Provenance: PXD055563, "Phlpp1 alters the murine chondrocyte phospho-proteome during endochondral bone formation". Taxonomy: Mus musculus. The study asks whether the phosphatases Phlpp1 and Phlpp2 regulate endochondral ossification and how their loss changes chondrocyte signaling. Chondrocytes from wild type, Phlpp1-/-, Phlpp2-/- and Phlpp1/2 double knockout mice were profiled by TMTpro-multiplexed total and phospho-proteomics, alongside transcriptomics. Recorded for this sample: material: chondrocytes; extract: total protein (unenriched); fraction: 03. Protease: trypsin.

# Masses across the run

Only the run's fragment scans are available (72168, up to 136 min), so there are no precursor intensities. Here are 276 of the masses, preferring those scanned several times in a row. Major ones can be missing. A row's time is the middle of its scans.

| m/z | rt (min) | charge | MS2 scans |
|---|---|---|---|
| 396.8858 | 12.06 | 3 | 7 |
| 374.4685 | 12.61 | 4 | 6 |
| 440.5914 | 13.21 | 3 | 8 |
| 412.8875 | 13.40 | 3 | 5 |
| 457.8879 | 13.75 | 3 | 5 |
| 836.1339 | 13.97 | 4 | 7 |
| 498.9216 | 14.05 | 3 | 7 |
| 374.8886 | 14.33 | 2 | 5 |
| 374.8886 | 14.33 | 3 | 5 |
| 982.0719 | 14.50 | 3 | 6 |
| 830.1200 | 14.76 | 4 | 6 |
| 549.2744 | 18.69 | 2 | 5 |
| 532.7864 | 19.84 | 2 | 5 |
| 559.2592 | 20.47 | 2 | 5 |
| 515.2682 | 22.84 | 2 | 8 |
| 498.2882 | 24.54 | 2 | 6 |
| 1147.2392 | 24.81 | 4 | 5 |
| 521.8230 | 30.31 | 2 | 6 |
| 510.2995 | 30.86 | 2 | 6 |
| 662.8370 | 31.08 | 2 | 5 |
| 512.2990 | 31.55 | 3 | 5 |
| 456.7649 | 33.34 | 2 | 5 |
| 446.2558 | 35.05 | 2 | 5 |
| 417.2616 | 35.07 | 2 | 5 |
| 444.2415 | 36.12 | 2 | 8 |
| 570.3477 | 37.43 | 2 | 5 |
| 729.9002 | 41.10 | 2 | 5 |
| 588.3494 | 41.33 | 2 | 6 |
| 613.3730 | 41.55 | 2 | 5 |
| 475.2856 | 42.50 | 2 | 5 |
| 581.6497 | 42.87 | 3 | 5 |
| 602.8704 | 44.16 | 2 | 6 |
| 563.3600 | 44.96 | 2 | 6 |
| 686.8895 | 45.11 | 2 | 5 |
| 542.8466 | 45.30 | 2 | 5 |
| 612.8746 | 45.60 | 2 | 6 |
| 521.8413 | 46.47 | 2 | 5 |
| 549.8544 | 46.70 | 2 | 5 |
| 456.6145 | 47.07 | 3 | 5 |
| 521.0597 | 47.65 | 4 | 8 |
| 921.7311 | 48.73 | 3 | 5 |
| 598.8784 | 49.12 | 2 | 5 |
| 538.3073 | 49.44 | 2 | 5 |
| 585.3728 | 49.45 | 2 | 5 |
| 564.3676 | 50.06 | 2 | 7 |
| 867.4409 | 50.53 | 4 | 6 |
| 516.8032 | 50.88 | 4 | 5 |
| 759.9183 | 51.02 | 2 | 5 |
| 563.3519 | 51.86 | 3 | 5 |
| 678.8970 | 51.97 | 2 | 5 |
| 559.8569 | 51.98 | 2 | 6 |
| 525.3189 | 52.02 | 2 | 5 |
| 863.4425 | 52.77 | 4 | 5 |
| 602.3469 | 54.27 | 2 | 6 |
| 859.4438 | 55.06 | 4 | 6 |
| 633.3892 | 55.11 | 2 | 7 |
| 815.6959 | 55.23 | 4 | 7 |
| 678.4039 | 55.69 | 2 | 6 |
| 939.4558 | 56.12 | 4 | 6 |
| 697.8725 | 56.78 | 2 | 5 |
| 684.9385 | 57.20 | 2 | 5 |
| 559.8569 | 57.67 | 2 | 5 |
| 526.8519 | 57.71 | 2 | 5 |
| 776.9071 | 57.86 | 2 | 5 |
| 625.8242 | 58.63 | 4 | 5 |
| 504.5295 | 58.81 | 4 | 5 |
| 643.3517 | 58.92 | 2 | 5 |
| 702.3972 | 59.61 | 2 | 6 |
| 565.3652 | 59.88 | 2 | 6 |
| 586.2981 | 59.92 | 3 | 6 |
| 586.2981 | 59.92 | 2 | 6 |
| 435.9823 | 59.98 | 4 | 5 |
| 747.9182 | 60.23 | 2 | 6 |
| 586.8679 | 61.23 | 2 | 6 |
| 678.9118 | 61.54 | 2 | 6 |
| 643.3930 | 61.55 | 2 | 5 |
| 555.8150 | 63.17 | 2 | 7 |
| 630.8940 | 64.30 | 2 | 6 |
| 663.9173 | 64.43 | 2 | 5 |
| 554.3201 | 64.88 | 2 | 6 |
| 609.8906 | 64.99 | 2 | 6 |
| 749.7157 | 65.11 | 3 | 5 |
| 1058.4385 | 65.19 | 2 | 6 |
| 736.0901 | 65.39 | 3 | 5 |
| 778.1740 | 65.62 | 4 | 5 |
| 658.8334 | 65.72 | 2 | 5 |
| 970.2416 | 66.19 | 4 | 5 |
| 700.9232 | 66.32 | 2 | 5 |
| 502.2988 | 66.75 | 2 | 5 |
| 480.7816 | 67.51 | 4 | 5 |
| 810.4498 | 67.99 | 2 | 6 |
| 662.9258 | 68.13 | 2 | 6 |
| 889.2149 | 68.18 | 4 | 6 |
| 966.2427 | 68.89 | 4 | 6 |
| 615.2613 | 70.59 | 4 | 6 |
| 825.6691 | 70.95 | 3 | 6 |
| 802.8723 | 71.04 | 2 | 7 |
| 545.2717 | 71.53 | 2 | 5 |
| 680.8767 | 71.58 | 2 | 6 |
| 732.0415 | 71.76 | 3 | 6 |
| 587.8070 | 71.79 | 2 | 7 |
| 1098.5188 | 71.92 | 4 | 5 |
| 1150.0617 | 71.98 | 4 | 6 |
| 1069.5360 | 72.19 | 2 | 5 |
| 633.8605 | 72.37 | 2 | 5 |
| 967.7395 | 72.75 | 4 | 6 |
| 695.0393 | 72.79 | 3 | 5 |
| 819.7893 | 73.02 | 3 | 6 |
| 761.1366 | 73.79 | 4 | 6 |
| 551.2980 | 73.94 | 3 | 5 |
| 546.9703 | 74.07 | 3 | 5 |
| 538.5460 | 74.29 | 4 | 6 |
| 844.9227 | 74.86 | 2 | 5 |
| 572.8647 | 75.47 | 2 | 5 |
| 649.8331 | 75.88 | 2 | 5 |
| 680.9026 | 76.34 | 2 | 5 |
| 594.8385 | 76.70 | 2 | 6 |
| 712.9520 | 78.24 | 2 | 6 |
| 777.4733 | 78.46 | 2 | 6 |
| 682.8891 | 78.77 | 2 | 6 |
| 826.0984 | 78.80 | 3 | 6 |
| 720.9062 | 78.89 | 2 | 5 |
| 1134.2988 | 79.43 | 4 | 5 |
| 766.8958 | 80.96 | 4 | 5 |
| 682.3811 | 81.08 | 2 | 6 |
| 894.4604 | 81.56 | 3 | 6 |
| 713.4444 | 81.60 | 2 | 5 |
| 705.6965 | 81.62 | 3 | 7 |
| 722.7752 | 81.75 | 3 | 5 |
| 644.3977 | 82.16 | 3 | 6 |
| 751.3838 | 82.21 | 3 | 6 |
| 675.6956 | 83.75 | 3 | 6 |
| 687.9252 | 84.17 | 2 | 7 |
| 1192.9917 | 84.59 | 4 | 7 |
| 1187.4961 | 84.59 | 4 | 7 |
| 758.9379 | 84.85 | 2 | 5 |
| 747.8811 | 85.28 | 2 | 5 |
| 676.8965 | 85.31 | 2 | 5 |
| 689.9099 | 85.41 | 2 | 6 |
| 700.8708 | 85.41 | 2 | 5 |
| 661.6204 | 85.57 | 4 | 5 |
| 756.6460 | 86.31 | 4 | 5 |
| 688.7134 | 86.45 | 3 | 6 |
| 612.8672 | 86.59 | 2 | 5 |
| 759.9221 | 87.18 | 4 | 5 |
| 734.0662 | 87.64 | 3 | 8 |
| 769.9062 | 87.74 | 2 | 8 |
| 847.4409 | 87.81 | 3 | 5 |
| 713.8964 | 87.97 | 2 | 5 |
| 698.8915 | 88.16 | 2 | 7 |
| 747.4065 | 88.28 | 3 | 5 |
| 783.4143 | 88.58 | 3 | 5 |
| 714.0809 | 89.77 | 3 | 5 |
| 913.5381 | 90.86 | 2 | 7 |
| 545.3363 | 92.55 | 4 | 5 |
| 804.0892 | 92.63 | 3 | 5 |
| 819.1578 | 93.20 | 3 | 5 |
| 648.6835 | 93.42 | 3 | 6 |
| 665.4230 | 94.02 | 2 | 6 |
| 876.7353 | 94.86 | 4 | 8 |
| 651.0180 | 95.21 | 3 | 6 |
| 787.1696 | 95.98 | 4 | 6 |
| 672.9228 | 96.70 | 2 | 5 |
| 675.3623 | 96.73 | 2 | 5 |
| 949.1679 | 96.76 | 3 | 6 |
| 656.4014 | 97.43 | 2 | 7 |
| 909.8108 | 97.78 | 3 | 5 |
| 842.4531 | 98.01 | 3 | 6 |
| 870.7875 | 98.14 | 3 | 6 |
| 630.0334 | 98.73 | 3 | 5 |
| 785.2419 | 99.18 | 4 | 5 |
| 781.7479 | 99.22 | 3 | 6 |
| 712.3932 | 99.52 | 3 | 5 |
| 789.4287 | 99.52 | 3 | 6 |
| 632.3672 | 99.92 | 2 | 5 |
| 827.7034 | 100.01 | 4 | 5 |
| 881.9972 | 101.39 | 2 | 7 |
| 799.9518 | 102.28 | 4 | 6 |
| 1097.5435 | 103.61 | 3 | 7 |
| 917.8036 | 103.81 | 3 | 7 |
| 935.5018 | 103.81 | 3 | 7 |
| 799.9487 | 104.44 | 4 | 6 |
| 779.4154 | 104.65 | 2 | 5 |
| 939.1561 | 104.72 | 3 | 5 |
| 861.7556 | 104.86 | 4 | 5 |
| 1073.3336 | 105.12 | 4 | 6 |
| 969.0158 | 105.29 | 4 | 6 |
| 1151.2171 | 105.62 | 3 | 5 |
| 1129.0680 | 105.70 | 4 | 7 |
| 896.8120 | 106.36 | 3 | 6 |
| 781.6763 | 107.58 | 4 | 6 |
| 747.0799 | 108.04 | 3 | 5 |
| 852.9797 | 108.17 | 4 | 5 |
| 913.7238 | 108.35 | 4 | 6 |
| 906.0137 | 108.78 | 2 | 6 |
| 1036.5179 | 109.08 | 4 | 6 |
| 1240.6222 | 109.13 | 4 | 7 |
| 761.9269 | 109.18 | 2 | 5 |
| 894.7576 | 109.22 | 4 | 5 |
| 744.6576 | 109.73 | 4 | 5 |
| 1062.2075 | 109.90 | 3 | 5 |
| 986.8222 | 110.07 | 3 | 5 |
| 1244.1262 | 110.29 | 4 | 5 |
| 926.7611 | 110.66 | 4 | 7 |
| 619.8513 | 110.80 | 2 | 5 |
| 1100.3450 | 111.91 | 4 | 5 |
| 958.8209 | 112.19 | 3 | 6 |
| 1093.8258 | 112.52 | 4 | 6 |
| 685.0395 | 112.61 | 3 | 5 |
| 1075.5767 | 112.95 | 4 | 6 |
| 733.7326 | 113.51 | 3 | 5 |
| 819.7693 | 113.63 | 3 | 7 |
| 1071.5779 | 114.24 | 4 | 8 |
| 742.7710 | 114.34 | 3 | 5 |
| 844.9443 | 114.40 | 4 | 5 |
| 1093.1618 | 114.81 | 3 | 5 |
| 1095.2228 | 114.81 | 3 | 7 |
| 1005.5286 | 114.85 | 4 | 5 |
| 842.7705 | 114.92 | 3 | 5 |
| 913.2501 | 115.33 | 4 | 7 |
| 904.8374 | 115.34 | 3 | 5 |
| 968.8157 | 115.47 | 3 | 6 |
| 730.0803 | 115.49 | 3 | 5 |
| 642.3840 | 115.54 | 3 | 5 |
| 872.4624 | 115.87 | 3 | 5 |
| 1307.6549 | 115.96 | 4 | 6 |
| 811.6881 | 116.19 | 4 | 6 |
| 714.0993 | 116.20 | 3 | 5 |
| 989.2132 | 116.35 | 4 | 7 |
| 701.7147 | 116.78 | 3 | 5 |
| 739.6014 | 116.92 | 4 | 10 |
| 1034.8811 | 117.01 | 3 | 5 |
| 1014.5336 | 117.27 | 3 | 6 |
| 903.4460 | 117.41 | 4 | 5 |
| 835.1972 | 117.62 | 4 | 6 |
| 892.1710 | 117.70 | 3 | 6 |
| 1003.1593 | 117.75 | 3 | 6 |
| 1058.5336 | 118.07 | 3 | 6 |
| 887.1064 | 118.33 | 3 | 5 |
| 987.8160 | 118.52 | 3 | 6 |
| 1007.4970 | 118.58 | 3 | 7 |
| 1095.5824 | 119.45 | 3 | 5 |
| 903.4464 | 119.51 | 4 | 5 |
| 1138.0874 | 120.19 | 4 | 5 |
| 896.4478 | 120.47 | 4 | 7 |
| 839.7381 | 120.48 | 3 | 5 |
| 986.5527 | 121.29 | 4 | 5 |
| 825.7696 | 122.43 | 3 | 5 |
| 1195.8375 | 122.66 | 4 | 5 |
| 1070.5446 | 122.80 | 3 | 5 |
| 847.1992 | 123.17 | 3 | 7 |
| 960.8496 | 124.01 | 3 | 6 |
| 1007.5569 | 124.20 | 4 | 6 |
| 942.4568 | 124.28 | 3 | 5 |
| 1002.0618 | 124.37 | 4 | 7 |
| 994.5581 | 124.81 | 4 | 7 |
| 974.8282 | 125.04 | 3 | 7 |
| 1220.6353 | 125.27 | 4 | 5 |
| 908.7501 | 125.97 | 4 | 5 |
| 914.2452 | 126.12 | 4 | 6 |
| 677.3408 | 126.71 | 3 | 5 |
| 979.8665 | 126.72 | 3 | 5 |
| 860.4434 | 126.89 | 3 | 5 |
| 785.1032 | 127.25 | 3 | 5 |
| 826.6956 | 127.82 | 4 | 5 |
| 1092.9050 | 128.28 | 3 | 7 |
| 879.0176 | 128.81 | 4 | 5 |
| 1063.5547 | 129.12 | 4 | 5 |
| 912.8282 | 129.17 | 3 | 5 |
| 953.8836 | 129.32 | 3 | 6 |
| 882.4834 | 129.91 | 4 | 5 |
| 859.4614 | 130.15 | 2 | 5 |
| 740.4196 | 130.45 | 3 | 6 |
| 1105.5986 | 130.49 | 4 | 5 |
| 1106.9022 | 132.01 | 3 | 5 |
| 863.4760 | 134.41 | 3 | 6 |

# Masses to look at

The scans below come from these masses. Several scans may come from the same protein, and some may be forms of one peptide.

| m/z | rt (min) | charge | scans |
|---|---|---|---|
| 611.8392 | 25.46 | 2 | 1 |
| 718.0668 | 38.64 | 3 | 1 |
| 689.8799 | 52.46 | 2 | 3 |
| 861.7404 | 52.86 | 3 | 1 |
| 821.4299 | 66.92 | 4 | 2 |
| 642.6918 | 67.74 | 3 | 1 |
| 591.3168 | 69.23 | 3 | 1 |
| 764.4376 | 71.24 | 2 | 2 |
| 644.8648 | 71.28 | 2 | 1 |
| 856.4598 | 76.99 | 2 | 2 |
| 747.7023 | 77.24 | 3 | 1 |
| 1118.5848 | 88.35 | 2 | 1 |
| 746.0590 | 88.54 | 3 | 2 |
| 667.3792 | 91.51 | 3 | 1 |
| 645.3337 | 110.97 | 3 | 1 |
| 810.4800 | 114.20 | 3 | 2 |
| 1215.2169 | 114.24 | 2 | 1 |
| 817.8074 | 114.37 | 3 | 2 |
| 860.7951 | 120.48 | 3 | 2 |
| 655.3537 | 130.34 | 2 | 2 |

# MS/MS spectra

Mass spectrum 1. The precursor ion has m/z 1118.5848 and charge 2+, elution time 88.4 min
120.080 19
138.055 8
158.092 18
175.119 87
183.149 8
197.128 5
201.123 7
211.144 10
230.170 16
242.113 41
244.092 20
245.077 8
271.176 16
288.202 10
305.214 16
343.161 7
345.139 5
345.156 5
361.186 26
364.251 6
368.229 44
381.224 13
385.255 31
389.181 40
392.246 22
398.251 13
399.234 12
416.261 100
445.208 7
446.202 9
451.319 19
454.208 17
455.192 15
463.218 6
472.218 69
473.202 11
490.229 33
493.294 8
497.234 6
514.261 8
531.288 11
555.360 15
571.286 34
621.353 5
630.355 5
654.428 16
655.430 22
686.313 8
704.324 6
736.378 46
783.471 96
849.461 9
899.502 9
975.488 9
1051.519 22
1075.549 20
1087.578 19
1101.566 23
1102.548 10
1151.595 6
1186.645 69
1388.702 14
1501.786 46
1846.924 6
Peak annotations: 175.12 y1, 288.20 y2, 385.26 y3, 555.36 y5, 654.43 y6, 783.47 y7, 392.25 b1, 493.29 b2, 621.35 b3, 736.38 b4, 849.46 b5, 1051.52 b7, 158.09 y1-NH3, 271.18 y2-NH3, 368.23 y3-NH3, 364.25 a1, 345.14 internal TQD, 305.21 tag ion
Leading candidate: [TMTpro]-STQDLSDVSTDEVGIPLR
Est. probability: 0.99
Protein: a variant or close relative of Sorbin and SH3 domain-containing protein 1 (Sorbs1, Q62417)

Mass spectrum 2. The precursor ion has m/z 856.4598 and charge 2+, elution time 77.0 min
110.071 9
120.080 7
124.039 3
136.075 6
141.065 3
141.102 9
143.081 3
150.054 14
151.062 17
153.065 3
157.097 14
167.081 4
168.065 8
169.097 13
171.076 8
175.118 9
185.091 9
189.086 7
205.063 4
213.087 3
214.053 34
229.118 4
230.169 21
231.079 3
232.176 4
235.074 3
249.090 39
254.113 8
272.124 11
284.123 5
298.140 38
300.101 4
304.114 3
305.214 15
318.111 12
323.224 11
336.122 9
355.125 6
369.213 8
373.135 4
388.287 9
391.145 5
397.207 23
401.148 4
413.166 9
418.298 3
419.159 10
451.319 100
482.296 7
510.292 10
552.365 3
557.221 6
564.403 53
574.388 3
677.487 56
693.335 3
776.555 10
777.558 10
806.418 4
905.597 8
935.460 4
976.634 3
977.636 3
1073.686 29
Peak annotations: 451.32 y1, 564.40 y2, 677.49 y3, 776.56 y4, 905.60 y5, 976.63 y6, 1073.69 y7, 249.09 b2, 336.12 b3, 185.09 b2-CH4SO, 231.08 b2-H2O, 272.12 b3-CH4SO, 318.11 b3-H2O, 419.16 b4-H2O, 141.10 internal PA-CO, 169.10 internal PA, 171.08 internal ST-H2O, 189.09 internal ST, 213.09 internal DP, 229.12 internal EV, 235.07 internal M[Oxidation]S, 284.12 internal DPA, 298.14 internal PAE, 304.11 internal TSD, 391.15 internal STSD, 397.21 internal PAEV, 413.17 internal DPAE, 510.29 internal PAEVL, 305.21 tag ion, 977.64 y6 M+1
Leading candidate: TM[Oxidation]STSDPAEVLIK[TMTpro]
Est. probability: 0.99
Protein: Protein LYRIC (Mtdh, Q80WJ7)

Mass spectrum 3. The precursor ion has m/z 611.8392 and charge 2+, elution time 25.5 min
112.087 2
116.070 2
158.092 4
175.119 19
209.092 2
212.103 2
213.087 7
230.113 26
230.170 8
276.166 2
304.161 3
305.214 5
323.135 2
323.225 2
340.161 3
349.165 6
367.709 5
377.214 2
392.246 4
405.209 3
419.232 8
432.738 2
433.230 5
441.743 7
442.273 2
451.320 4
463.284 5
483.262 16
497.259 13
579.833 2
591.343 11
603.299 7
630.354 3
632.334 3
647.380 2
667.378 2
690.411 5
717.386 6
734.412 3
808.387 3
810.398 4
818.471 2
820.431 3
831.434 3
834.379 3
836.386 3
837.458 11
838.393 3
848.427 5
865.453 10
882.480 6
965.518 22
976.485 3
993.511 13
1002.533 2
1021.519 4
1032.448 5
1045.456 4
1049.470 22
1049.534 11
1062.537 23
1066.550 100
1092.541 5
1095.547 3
Peak annotations: 175.12 y1, 304.16 y2, 405.21 y3, 632.33 y5, 831.43 y7, 392.25 b1, 463.28 b2, 591.34 b3, 690.41 b4, 818.47 b5, 158.09 y1-NH3, 112.09 immonium R-NH3, 305.21 tag ion
Leading candidate: [TMTpro]-SAQVQTER
Est. probability: 0.90
Protein: Rootletin (Crocc, Q8CJ40)

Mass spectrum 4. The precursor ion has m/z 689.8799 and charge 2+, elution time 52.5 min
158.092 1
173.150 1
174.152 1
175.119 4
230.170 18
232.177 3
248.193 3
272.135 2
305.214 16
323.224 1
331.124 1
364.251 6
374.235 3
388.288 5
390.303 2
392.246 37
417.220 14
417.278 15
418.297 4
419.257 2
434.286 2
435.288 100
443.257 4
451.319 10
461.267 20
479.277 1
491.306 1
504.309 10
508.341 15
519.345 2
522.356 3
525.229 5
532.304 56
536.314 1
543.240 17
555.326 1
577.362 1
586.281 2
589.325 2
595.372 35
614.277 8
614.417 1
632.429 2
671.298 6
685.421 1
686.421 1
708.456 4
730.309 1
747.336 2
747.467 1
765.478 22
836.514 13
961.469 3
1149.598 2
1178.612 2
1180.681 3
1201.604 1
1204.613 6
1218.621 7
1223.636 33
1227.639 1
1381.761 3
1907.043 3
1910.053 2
Peak annotations: 451.32 y1, 508.34 y2, 595.37 y3, 708.46 y4, 765.48 y5, 836.51 y6, 392.25 b1, 543.24 b2, 614.28 b3, 671.30 b4, 577.36 y3-H2O, 747.47 y5-H2O, 374.24 y5-H2O^2+, 525.23 b2-H2O, 364.25 a1, 586.28 a3, 305.21 tag ion
Leading candidate: [TMTpro]-SC[Trioxidation]AGISGK[TMTpro]
Est. probability: 0.90
Protein: ER lumen protein-retaining receptor 2 (Kdelr2, Q9CQM2) (or a close relative)

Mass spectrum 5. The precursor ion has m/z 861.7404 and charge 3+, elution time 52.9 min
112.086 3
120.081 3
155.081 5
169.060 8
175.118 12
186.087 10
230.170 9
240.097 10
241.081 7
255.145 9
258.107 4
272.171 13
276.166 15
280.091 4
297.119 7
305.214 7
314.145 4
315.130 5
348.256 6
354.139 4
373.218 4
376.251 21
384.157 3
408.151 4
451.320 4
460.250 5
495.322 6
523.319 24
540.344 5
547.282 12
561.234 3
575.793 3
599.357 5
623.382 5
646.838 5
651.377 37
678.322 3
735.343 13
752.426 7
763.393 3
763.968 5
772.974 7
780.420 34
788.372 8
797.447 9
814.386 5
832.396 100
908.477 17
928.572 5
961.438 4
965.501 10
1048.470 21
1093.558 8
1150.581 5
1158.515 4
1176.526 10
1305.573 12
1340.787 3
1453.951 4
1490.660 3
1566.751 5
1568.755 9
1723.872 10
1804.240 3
Peak annotations: 175.12 y1, 272.17 y2, 373.22 y3, 460.25 y4, 547.28 y5, 678.32 y6, 735.34 y7, 832.40 y8, 961.44 y9, 1048.47 y10, 1176.53 y11, 1305.57 y12, 1490.66 y14, 376.25 b1, 523.32 b2, 651.38 b3, 780.42 b4, 908.48 b5, 965.50 b6, 1093.56 b7, 1150.58 b8, 255.15 y2-NH3, 814.39 y8-H2O, 1158.52 y11-H2O, 763.39 b4-NH3, 348.26 a1, 495.32 a2, 623.38 a3, 752.43 a4, 155.08 internal PG, 186.09 internal QG, 240.10 internal QE-H2O, 258.11 internal QE, 297.12 internal EQG-H2O, 314.15 internal QGQ, 315.13 internal EQG, 561.23 internal PGMSST, 112.09 immonium R-NH3, 120.08 immonium F, 305.21 tag ion
Leading candidate: [TMTpro]-AFQEQGQGQEQSEPGMSSTPR
Est. probability: 0.99
Protein: Protein phosphatase Slingshot homolog 3 (Ssh3, Q8K330)

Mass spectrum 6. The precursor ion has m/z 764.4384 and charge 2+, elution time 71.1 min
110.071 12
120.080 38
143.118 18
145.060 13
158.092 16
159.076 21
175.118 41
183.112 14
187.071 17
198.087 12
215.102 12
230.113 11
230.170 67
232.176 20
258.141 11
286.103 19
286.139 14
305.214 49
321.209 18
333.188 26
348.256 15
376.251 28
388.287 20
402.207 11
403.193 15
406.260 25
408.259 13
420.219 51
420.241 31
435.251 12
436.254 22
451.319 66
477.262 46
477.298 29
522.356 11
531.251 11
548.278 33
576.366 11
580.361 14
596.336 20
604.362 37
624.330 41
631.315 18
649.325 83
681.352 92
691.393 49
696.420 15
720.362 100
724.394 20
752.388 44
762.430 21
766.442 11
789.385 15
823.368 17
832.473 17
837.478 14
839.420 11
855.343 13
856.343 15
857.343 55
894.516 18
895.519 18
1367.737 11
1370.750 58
Peak annotations: 451.32 y1, 580.36 y2, 766.44 y3, 837.48 y4, 406.26 b1, 477.30 b2, 576.37 b3, 691.39 b4, 762.43 b5, 305.21 tag ion
Leading candidate: [TMTpro]-TAVDAWEK[TMTpro]
Est. probability: 0.90
Protein: Nucleolar complex protein 2 homolog (Noc2l, Q9WV70)

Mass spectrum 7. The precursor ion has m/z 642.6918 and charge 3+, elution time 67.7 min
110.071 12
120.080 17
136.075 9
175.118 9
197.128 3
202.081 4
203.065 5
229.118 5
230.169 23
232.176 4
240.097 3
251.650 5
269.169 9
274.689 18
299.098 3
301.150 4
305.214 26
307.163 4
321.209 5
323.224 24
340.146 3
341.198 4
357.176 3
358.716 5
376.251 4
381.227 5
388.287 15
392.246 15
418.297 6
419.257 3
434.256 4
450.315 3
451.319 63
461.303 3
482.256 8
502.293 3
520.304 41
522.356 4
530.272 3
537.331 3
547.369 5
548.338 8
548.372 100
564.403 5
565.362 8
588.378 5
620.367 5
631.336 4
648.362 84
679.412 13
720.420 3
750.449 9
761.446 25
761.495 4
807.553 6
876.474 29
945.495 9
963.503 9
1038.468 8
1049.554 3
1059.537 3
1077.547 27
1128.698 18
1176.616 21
Peak annotations: 451.32 y1, 548.37 y2, 274.69 y2^2+, 679.41 y3, 750.45 y4, 392.25 b1, 520.30 b2, 648.36 b3, 761.45 b4, 876.47 b5, 963.50 b6, 1077.55 b7, 1176.62 b8, 502.29 b2-H2O, 631.34 b3-NH3, 945.50 b6-H2O, 1059.54 b7-H2O, 620.37 a3, 1049.55 a7, 202.08 internal SN, 203.07 internal DS, 229.12 internal LD, 301.15 internal SNV, 357.18 internal QLD, 305.21 tag ion
Leading candidate: [TMTpro]-SQQLDSNVAMPK[TMTpro]
Est. probability: 0.99
Protein: Gem-associated protein 2 (Gemin2, Q9CQQ4)

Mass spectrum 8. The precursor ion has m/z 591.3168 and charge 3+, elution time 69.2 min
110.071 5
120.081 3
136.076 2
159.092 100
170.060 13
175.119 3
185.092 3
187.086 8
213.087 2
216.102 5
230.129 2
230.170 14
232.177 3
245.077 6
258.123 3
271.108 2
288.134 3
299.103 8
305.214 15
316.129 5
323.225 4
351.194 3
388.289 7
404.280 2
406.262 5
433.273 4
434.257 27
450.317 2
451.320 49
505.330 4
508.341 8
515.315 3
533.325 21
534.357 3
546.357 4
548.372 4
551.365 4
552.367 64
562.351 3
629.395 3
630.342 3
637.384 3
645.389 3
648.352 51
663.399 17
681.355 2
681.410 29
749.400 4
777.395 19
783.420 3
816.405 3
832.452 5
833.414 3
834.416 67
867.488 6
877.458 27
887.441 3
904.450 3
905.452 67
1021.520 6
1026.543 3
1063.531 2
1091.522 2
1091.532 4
Peak annotations: 451.32 y1, 552.37 y2, 681.41 y3, 867.49 y4, 434.26 b1, 533.33 b2, 648.35 b3, 777.40 b4, 834.42 b5, 905.45 b6, 1091.53 b7, 534.36 y2-H2O, 663.40 y3-H2O, 515.32 b2-H2O, 630.34 b3-H2O, 816.41 b5-H2O, 887.44 b6-H2O, 406.26 a1, 505.33 a2, 749.40 a4, 877.46 a6, 1063.53 a7, 230.13 internal AW-CO, 245.08 internal DE, 258.12 internal AW, 288.13 internal WE-CO, 316.13 internal WE, 159.09 immonium W, 305.21 tag ion
Leading candidate: [TMTpro]-EVDEGAWETK[TMTpro]
Est. probability: 0.99
Protein: Protein LYRIC (Mtdh, Q80WJ7)

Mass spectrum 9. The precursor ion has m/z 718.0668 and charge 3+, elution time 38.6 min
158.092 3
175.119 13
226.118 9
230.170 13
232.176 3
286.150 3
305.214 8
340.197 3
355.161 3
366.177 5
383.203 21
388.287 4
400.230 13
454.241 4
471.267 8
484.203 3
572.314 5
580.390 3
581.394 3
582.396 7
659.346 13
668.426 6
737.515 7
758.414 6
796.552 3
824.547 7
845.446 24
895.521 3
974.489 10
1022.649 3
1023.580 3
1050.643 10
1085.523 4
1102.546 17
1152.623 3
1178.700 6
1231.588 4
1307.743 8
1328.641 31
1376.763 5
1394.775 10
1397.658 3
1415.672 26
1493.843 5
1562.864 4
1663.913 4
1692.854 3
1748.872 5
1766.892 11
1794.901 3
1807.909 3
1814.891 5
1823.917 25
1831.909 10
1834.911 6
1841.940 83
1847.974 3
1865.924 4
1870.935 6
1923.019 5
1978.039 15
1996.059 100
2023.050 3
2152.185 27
Peak annotations: 175.12 y1, 400.23 y3, 471.27 y4, 572.31 y5, 659.35 y6, 758.41 y7, 845.45 y8, 974.49 y9, 1102.55 y10, 1231.59 y11, 1328.64 y12, 1415.67 y13, 737.52 b1, 824.55 b2, 1050.64 b4, 1178.70 b5, 1307.74 b6, 1394.78 b7, 1493.84 b8, 158.09 y1-NH3, 286.15 y2-NH3, 383.20 y3-NH3, 454.24 y4-NH3, 1085.52 y10-NH3, 1397.66 y13-H2O, 1376.76 b7-H2O, 1562.86 b9-H2O, 1663.91 b10-H2O, 796.55 a2, 1022.65 a4, 2152.19 prec, 226.12 internal PQ, 355.16 internal PEQ, 484.20 internal PEQE, 305.21 tag ion
Leading candidate: [TMTpro]-K[TMTpro]SPEQESVSTAPQR
Est. probability: 0.99
Protein: Spartin (Spart, Q8R1X6)

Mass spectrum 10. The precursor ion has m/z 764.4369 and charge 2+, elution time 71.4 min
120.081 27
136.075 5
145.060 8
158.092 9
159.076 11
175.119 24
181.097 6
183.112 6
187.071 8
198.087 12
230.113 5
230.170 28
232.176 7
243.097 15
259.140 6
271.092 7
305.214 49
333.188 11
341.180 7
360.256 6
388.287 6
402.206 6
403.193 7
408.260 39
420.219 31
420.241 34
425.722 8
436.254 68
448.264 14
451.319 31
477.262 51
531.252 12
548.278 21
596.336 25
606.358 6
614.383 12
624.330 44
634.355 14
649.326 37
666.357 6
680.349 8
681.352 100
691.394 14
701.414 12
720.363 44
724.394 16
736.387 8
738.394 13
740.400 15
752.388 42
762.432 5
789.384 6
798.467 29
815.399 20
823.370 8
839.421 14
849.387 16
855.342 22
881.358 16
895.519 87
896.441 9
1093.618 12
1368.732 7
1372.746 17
The same precursor as scan 6 and at about the same time. Recurring here: that scan's b4, b5 and y1.
Peak annotations: 451.32 y1, 691.39 b4, 762.43 b5, 305.21 tag ion
Leading candidate: [TMTpro]-TAVDAWEK[TMTpro]
Est. probability: 0.90
Protein: Nucleolar complex protein 2 homolog (Noc2l, Q9WV70)

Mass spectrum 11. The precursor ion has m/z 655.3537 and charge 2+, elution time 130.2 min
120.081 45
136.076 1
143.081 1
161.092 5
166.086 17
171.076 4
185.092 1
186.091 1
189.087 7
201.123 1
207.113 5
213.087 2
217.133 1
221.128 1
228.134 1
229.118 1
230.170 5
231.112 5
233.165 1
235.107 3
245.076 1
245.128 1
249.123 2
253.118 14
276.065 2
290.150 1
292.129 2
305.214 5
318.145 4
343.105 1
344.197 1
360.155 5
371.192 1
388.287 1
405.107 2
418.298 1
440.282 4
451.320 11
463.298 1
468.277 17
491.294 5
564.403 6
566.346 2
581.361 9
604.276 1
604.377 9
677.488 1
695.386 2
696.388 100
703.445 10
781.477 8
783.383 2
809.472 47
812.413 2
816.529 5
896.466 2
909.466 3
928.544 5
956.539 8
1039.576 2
Peak annotations: 166.09 y1, 253.12 y2, 468.28 b1, 581.36 b2, 696.39 b3, 809.47 b4, 956.54 b5, 235.11 y2-H2O, 1039.58 b6-H2O, 440.28 a1, 781.48 a4, 928.54 a5, 161.09 internal TS-CO, 171.08 internal TS-H2O, 189.09 internal TS, 201.12 internal LD-CO, 221.13 internal FT-CO, 229.12 internal LD, 231.11 internal FT-H2O, 249.12 internal FT, 120.08 immonium F, 136.08 immonium Y, 305.21 tag ion
Leading candidate: [TMTpro]-YLDLFTSF
Est. probability: 0.99
Protein: ER lumen protein-retaining receptor 2 (Kdelr2, Q9CQM2)

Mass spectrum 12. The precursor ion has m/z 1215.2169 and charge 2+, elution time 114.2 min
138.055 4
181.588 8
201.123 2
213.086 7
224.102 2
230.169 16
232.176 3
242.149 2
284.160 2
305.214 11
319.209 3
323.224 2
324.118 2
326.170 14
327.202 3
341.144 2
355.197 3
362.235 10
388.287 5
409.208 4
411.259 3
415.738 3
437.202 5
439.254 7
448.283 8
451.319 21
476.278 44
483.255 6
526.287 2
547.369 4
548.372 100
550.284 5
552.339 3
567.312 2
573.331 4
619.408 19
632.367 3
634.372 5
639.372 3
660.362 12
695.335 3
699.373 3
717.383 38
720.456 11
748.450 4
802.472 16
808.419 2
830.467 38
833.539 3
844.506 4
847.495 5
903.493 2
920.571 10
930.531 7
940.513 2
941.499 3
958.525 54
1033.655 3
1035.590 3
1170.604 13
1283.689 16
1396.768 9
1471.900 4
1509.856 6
Peak annotations: 451.32 y1, 548.37 y2, 619.41 y3, 720.46 y4, 833.54 y5, 920.57 y6, 1033.66 y7, 1471.90 y11, 362.24 b1, 476.28 b2, 573.33 b3, 660.36 b4, 717.38 b5, 830.47 b6, 958.53 b7, 1170.60 b9, 1283.69 b10, 1396.77 b11, 1509.86 b12, 699.37 b5-H2O, 940.51 b7-H2O, 941.50 b7-NH3, 448.28 a2, 632.37 a4, 802.47 a6, 930.53 a7, 201.12 internal IS, 213.09 internal PD, 242.15 internal IQ, 326.17 internal PDL, 341.14 internal QPD, 355.20 internal PSGI, 439.25 internal PDLL, 483.26 internal PSGIQ, 552.34 internal PDLLI, 639.37 internal PDLLIS, 305.21 tag ion
Leading candidate: [TMTpro]-GNPSGIQPDLLISLTAPK[TMTpro]
Est. probability: 0.99
Protein: NAD(P)H-hydrate epimerase (Naxe, Q8K4Z3)

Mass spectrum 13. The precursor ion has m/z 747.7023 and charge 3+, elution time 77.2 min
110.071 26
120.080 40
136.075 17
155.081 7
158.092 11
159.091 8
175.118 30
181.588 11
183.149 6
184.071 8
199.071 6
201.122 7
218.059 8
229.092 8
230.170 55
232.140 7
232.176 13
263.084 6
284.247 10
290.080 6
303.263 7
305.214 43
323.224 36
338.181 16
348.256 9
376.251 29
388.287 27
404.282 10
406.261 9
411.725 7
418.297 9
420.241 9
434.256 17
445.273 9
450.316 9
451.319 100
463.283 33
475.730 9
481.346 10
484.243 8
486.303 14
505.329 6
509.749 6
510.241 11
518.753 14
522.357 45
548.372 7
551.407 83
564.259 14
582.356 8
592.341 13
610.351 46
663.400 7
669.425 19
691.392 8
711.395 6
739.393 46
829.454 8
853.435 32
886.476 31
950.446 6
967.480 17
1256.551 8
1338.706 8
Peak annotations: 451.32 y1, 522.36 y2, 669.43 y3, 829.45 y4, 886.48 y5, 376.25 b1, 463.28 b2, 610.35 b3, 739.39 b4, 853.44 b5, 967.48 b6, 1256.55 b8, 505.33 y2-NH3, 445.27 b2-H2O, 592.34 b3-H2O, 950.45 b6-NH3, 348.26 a1, 582.36 a3, 711.40 a4, 218.06 internal GC[Carbamidomethyl], 229.09 internal NN, 290.08 internal C[Carbamidomethyl]E, 120.08 immonium F, 305.21 tag ion
Leading candidate: [TMTpro]-ASFENNC[Carbamidomethyl]EVGC[Carbamidomethyl]FAK[TMTpro]
Est. probability: 0.99
Protein: Eukaryotic translation initiation factor 6 (Eif6, O55135)

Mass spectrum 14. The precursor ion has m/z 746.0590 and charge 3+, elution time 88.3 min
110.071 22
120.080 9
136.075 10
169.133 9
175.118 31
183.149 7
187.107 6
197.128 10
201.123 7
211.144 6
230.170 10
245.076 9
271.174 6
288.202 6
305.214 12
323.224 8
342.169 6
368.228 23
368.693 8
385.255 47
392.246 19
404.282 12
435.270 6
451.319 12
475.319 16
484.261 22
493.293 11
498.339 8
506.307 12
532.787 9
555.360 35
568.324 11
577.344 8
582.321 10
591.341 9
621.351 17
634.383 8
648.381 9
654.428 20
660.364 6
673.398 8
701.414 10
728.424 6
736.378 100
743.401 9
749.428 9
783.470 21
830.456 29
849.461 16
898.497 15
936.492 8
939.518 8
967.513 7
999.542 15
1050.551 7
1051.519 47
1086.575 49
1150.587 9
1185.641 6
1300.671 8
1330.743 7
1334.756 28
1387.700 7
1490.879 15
The same neutral mass as scan 1, in a different charge state and at about the same time. The peaks in common include that scan's b5, b7, y1, y2, y3, y5, y6 and y7.
Peak annotations: 175.12 y1, 288.20 y2, 385.26 y3, 498.34 y4, 555.36 y5, 654.43 y6, 783.47 y7, 898.50 y8, 999.54 y9, 1086.58 y10, 1185.64 y11, 1300.67 y12, 1387.70 y13, 392.25 b1, 493.29 b2, 621.35 b3, 736.38 b4, 849.46 b5, 936.49 b6, 1051.52 b7, 1150.59 b8, 271.17 y2-NH3, 368.23 y3-NH3, 183.15 internal IP-CO, 187.11 internal VS, 201.12 internal LS, 211.14 internal IP, 245.08 internal DE, 305.21 tag ion
Leading candidate: [TMTpro]-STQDLSDVSTDEVGIPLR
Est. probability: 0.99
Protein: a variant or close relative of Sorbin and SH3 domain-containing protein 1 (Sorbs1, Q62417)

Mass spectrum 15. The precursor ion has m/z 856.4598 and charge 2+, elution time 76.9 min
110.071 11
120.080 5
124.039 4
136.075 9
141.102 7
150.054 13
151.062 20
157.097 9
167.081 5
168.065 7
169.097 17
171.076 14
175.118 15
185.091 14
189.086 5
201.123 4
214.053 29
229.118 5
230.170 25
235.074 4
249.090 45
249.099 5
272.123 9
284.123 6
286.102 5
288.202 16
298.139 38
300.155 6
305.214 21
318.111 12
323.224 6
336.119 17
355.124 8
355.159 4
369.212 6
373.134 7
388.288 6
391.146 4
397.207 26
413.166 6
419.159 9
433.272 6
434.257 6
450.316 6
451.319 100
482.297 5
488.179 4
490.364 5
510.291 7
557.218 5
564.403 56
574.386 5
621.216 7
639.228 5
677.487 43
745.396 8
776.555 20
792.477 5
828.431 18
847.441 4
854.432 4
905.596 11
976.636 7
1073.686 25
Same precursor as scan 2 and at about the same time. The peaks in common include that scan's b3, y1, y2, y3, y4, y5, y6 and y7.
Peak annotations: 451.32 y1, 564.40 y2, 677.49 y3, 776.56 y4, 905.60 y5, 976.64 y6, 1073.69 y7, 249.09 b2, 336.12 b3, 639.23 b6, 185.09 b2-CH4SO, 272.12 b3-CH4SO, 318.11 b3-H2O, 419.16 b4-H2O, 621.22 b6-H2O, 141.10 internal PA-CO, 169.10 internal PA, 171.08 internal ST-H2O, 189.09 internal ST, 201.12 internal EV-CO, 229.12 internal EV, 235.07 internal M[Oxidation]S, 284.12 internal DPA, 298.14 internal PAE, 300.16 internal AEV, 391.15 internal STSD, 397.21 internal PAEV, 413.17 internal DPAE, 510.29 internal PAEVL, 305.21 tag ion
Leading candidate: TM[Oxidation]STSDPAEVLIK[TMTpro]
Est. probability: 0.99
Protein: Protein LYRIC (Mtdh, Q80WJ7)

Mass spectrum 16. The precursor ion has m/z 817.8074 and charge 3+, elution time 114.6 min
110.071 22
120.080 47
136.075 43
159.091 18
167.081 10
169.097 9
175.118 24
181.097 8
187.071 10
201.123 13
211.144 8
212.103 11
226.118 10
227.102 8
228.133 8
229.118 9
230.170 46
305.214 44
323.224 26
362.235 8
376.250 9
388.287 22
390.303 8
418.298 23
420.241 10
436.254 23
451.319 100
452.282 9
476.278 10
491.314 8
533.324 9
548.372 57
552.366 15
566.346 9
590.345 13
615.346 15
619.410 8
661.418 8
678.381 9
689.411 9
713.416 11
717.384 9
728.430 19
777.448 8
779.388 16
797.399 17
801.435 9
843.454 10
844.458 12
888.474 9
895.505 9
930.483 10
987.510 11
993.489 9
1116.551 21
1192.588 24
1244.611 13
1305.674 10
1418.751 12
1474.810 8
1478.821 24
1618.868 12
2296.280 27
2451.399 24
Relative to scan 12, this peptide measures about 21.98 Da heavier. The peaks in common include that scan's b1, b2, b5, y1, y2 and y3. Shifted by that mass: scan 12's b9 to 1192.59, b10 to 1305.67, b11 to 1418.75.
Peak annotations: 451.32 y1, 548.37 y2, 619.41 y3, 362.24 b1, 476.28 b2, 717.38 b5, 1192.59 b9, 1305.67 b10, 1418.75 b11, 1618.87 b13, 2451.40 prec, 305.21 tag ion
Leading candidate: [TMTpro]-GNPSGIQPDLLISLTAPK[TMTpro] and a sodium ion in place of a proton (+21.982 Da), position not fixed by the fragments
Est. probability: 0.90
Protein: NAD(P)H-hydrate epimerase (Naxe, Q8K4Z3)

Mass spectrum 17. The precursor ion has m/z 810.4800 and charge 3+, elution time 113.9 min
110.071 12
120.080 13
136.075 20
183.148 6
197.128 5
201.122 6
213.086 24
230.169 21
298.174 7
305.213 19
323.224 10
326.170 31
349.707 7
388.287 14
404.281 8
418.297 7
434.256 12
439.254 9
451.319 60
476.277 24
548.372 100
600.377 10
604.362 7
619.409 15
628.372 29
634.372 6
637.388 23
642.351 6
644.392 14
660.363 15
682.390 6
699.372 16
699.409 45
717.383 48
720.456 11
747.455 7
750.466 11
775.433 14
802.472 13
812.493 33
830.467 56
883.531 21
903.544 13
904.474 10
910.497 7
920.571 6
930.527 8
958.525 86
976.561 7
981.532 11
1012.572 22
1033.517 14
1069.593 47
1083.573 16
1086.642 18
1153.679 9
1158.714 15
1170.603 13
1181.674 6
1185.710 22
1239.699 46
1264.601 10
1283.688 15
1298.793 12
The same neutral mass as scan 12, in a different charge state and at about the same time. Recurring here: that scan's b7, b9, b10, y1, y2, y3, y4 and y6.
Peak annotations: 451.32 y1, 548.37 y2, 619.41 y3, 720.46 y4, 920.57 y6, 476.28 b2, 660.36 b4, 717.38 b5, 830.47 b6, 958.53 b7, 1170.60 b9, 1283.69 b10, 903.54 y6-NH3, 642.35 b4-H2O, 699.37 b5-H2O, 802.47 a6, 930.53 a7, 326.17 internal PDL, 439.25 internal PDLL, 305.21 tag ion
Leading candidate: [TMTpro]-GNPSGIQPDLLISLTAPK[TMTpro]
Est. probability: 0.99
Protein: NAD(P)H-hydrate epimerase (Naxe, Q8K4Z3)
Probable second peptide in the scan: [TMTpro]-VSHALAEGLGVIAC[Carbamidomethyl]IGEK[TMTpro]/3 at m/z 811.47, with 628.37 b3, 699.41 b4, 750.47 y4, 812.49 b5, 883.53 b6, 910.50 y5, 981.53 y6, 1012.57 b7, 1069.59 b8, 1239.70 b10

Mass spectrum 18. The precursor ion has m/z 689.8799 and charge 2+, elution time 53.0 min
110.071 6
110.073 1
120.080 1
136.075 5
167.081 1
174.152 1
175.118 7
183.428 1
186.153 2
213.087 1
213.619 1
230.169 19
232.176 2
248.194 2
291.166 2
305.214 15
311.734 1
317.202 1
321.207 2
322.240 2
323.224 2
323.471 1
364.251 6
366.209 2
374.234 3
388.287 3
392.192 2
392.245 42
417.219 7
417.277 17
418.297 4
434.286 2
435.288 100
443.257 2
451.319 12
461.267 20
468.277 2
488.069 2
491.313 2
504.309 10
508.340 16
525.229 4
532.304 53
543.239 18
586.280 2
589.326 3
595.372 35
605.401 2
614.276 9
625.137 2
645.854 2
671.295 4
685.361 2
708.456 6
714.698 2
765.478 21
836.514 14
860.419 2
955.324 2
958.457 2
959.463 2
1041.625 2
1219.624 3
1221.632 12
The same precursor as scan 4. Shared peaks include that scan's b3, b4, y1, y2, y3, y4, y5 and y6.
Peak annotations: 451.32 y1, 508.34 y2, 595.37 y3, 708.46 y4, 765.48 y5, 836.51 y6, 392.25 b1, 543.24 b2, 614.28 b3, 671.30 b4, 491.31 y2-NH3, 374.23 y5-H2O^2+, 525.23 b2-H2O, 364.25 a1, 586.28 a3, 305.21 tag ion
Leading candidate: [TMTpro]-SC[Trioxidation]AGISGK[TMTpro]
Est. probability: 0.90
Protein: ER lumen protein-retaining receptor 2 (Kdelr2, Q9CQM2) (or a close relative)

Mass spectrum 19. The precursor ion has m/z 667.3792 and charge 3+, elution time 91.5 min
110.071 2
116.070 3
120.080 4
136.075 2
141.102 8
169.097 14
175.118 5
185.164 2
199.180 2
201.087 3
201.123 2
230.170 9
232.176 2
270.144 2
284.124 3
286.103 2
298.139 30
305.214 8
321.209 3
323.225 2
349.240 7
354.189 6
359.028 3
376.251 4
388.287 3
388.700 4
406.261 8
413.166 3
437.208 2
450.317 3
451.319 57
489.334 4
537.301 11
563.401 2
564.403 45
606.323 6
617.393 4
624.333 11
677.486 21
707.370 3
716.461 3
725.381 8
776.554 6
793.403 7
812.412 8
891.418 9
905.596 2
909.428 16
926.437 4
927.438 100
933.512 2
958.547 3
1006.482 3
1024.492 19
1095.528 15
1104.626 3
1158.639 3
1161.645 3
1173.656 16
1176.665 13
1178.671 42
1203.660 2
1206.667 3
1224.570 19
Against scan 2, the neutral mass is about 288.21 Da heavier. Recurring here: that scan's y1, y2, y3, y4 and y5. Shifted by that mass: that scan's b2 to 537.30, b3 to 624.33.
Peak annotations: 451.32 y1, 564.40 y2, 677.49 y3, 776.55 y4, 905.60 y5, 406.26 b1, 537.30 b2, 624.33 b3, 725.38 b4, 812.41 b5, 927.44 b6, 1024.49 b7, 1095.53 b8, 1224.57 b9, 606.32 b3-H2O, 707.37 b4-H2O, 909.43 b6-H2O, 1006.48 b7-H2O, 141.10 internal PA-CO, 169.10 internal PA, 201.09 internal AE, 284.12 internal DPA, 298.14 internal PAE, 413.17 internal DPAE, 305.21 tag ion
Leading candidate: [TMTpro]-TMSTSDPAEVLIK[TMTpro]
Est. probability: 0.99
Protein: Protein LYRIC (Mtdh, Q80WJ7)

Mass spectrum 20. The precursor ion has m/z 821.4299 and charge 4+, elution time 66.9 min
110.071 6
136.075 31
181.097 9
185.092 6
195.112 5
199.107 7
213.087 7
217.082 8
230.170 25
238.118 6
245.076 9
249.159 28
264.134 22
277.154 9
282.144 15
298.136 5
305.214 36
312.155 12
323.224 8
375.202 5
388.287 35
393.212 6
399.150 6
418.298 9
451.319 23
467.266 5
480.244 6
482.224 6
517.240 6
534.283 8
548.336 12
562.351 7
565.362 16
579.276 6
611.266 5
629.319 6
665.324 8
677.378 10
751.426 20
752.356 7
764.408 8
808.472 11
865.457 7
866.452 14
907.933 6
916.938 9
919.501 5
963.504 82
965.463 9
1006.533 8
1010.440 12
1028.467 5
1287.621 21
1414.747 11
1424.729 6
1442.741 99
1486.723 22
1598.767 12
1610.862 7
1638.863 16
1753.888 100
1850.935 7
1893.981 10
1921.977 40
Peak annotations: 451.32 y1, 565.36 y2, 751.43 y4, 866.45 y5, 963.50 y6, 534.28 b3, 665.32 b4, 752.36 b5, 1010.44 b7, 1442.74 b8, 1638.86 b10, 1753.89 b11, 1850.94 b12, 1921.98 b13, 548.34 y2-NH3, 677.38 y3-NH3, 1414.75 y11-H2O, 1424.73 b8-H2O, 1610.86 a10, 1893.98 a13, 181.10 internal PT-H2O, 185.09 internal DP-CO, 199.11 internal PT, 213.09 internal DP, 217.08 internal SE, 312.16 internal PVD, 399.15 internal PDGE, 480.24 internal PVDPA, 562.35 internal EK[TMTpro], 305.21 tag ion
Leading candidate: [TMTpro]-GGDMSEEK[TMTpro]PVDPAPTTVPDGENK[TMTpro]
Est. probability: 0.99
Protein: Thioredoxin-related transmembrane protein 2 (Tmx2, Q9D710)

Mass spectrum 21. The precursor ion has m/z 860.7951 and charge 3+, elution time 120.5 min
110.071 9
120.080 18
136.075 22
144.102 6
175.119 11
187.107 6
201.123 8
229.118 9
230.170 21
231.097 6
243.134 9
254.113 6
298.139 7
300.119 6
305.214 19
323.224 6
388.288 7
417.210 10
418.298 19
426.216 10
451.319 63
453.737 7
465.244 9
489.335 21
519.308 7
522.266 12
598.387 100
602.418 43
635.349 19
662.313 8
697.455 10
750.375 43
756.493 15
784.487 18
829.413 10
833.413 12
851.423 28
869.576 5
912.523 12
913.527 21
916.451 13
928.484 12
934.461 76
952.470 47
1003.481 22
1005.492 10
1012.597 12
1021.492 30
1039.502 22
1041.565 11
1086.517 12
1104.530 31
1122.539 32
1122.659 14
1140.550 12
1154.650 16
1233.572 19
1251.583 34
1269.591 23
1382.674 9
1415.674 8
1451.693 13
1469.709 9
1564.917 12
Peak annotations: 451.32 y1, 598.39 y2, 697.46 y3, 784.49 y4, 913.53 y5, 1012.60 y6, 465.24 b1, 522.27 b2, 635.35 b3, 750.38 b4, 851.42 b5, 952.47 b6, 1039.50 b7, 1140.55 b8, 1269.59 b9, 1382.67 b10, 1469.71 b11, 833.41 b5-H2O, 934.46 b6-H2O, 1021.49 b7-H2O, 1122.54 b8-H2O, 1251.58 b9-H2O, 1451.69 b11-H2O, 187.11 internal SV, 201.12 internal LS, 229.12 internal LD, 231.10 internal TE, 243.13 internal EL, 120.08 immonium F, 305.21 tag ion
Leading candidate: [TMTpro]-C[Carbamidomethyl]GLDTTSTELSVVESVFK[TMTpro]
Est. probability: 0.99
Protein: Eukaryotic translation initiation factor 6 (Eif6, O55135)

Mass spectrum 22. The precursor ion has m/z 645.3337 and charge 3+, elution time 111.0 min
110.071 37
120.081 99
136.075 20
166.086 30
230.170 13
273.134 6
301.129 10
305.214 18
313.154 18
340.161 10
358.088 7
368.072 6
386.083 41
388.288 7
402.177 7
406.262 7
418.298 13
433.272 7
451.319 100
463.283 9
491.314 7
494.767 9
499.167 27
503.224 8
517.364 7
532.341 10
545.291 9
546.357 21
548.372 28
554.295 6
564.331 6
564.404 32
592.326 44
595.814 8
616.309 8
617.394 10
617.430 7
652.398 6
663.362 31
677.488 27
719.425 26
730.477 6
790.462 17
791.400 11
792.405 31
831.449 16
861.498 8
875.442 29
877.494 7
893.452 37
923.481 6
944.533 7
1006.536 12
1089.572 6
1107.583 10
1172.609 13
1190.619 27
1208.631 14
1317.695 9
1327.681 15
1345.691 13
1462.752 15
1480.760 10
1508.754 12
Peak annotations: 166.09 y1, 313.15 y2, 406.26 b1, 463.28 b2, 592.33 b3, 663.36 b4, 792.41 b5, 893.45 b6, 1006.54 b7, 1107.58 b8, 1208.63 b9, 1345.69 b10, 1508.75 b11, 875.44 b6-H2O, 1089.57 b8-H2O, 1190.62 b9-H2O, 1327.68 b10-H2O, 564.33 a3, 1317.70 a10, 1480.76 a11, 273.13 internal HY-CO, 301.13 internal HY, 340.16 internal TTH, 402.18 internal THY, 503.22 internal TTHY, 110.07 immonium H, 120.08 immonium F, 136.08 immonium Y, 305.21 tag ion
Leading candidate: [TMTpro]-TGEAETITTHYLFF
Est. probability: 0.99
Protein: ER lumen protein-retaining receptor 2 (Kdelr2, Q9CQM2) (or a close relative)

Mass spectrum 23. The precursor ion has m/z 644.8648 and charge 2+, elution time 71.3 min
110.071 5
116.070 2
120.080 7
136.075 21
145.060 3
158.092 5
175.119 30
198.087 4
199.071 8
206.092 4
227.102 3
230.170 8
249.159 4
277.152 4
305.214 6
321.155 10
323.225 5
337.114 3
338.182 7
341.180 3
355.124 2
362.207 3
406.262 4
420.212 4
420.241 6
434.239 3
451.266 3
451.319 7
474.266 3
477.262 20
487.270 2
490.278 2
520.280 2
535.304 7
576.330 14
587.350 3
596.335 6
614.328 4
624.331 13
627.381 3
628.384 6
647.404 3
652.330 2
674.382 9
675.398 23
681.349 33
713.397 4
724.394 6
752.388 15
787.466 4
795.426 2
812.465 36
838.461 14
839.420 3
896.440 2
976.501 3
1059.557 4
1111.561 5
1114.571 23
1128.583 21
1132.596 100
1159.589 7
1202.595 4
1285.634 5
Peak annotations: 175.12 y1, 338.18 y2, 451.27 y3, 614.33 y4, 713.40 y5, 812.47 y6, 477.26 b2, 576.33 b3, 675.40 b4, 838.46 b5, 158.09 y1-NH3, 321.16 y2-NH3, 434.24 y3-NH3, 647.40 a4, 362.21 internal VVY, 136.08 immonium Y, 305.21 tag ion
Leading candidate: [TMTpro]-GDVVYIYR
Est. probability: 0.99
Protein: Sorbin and SH3 domain-containing protein 1 (Sorbs1, Q62417)

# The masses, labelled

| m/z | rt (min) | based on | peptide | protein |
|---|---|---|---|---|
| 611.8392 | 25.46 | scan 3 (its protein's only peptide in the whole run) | [TMTpro]-SAQVQTER | Crocc (rests on one peptide) |
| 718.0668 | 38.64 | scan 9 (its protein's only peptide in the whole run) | [TMTpro]-K[TMTpro]SPEQESVSTAPQR | Spart (rests on one peptide) |
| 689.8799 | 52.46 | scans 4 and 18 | [TMTpro]-SC[Trioxidation]AGISGK[TMTpro] | Kdelr2 (or a close relative) |
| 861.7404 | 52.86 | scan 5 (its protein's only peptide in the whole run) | [TMTpro]-AFQEQGQGQEQSEPGMSSTPR | Ssh3 (rests on one peptide) |
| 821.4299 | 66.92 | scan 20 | [TMTpro]-GGDMSEEK[TMTpro]PVDPAPTTVPDGENK[TMTpro] | Tmx2 |
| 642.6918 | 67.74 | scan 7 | [TMTpro]-SQQLDSNVAMPK[TMTpro] | Gemin2 |
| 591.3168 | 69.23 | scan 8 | [TMTpro]-EVDEGAWETK[TMTpro] | Mtdh |
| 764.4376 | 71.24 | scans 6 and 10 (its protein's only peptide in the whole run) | [TMTpro]-TAVDAWEK[TMTpro] | Noc2l (rests on one peptide) |
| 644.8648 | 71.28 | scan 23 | [TMTpro]-GDVVYIYR | Sorbs1 |
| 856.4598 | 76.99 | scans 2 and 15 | TM[Oxidation]STSDPAEVLIK[TMTpro] | Mtdh |
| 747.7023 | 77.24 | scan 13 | [TMTpro]-ASFENNC[Carbamidomethyl]EVGC[Carbamidomethyl]FAK[TMTpro] | Eif6 |
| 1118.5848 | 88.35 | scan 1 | [TMTpro]-STQDLSDVSTDEVGIPLR | a variant or close relative of Sorbs1 |
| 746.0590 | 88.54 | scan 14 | [TMTpro]-STQDLSDVSTDEVGIPLR | a variant or close relative of Sorbs1 |
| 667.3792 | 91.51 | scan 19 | [TMTpro]-TMSTSDPAEVLIK[TMTpro] | Mtdh |
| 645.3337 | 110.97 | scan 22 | [TMTpro]-TGEAETITTHYLFF | Kdelr2 (or a close relative) |
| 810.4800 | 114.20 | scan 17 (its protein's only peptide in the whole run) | [TMTpro]-GNPSGIQPDLLISLTAPK[TMTpro] | Naxe (rests on one peptide) |
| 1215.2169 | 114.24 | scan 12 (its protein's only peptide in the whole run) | [TMTpro]-GNPSGIQPDLLISLTAPK[TMTpro] | Naxe (rests on one peptide) |
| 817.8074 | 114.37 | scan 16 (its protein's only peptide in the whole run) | [TMTpro]-GNPSGIQPDLLISLTAPK[TMTpro] with a sodium ion in place of a proton (+21.982 Da); the site is not settled | Naxe (rests on one peptide) |
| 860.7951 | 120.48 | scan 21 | [TMTpro]-C[Carbamidomethyl]GLDTTSTELSVVESVFK[TMTpro] | Eif6 |
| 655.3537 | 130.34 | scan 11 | [TMTpro]-YLDLFTSF | Kdelr2 |

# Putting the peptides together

- Scans 1, 14 and 23: 2 peptides of Sorbin and SH3 domain-containing protein 1 (Sorbs1, Q62417) or of its close relatives.
- Scans 2, 8, 15 and 19: 2 peptides of Protein LYRIC (Mtdh, Q80WJ7). These scans cover residues 185-194 and 489-501 of its 579 residues.
- Scans 4, 11, 18 and 22: 3 peptides of ER lumen protein-retaining receptor 2 (Kdelr2, Q9CQM2). These scans cover residues 28-35, 48-55 and 141-154 of its 212 residues. 2 of the peptides could also come from a close relative.
- Scans 13 and 21: 2 peptides of Eukaryotic translation initiation factor 6 (Eif6, O55135). These scans cover residues 5-18 and 206-223 of its 245 residues.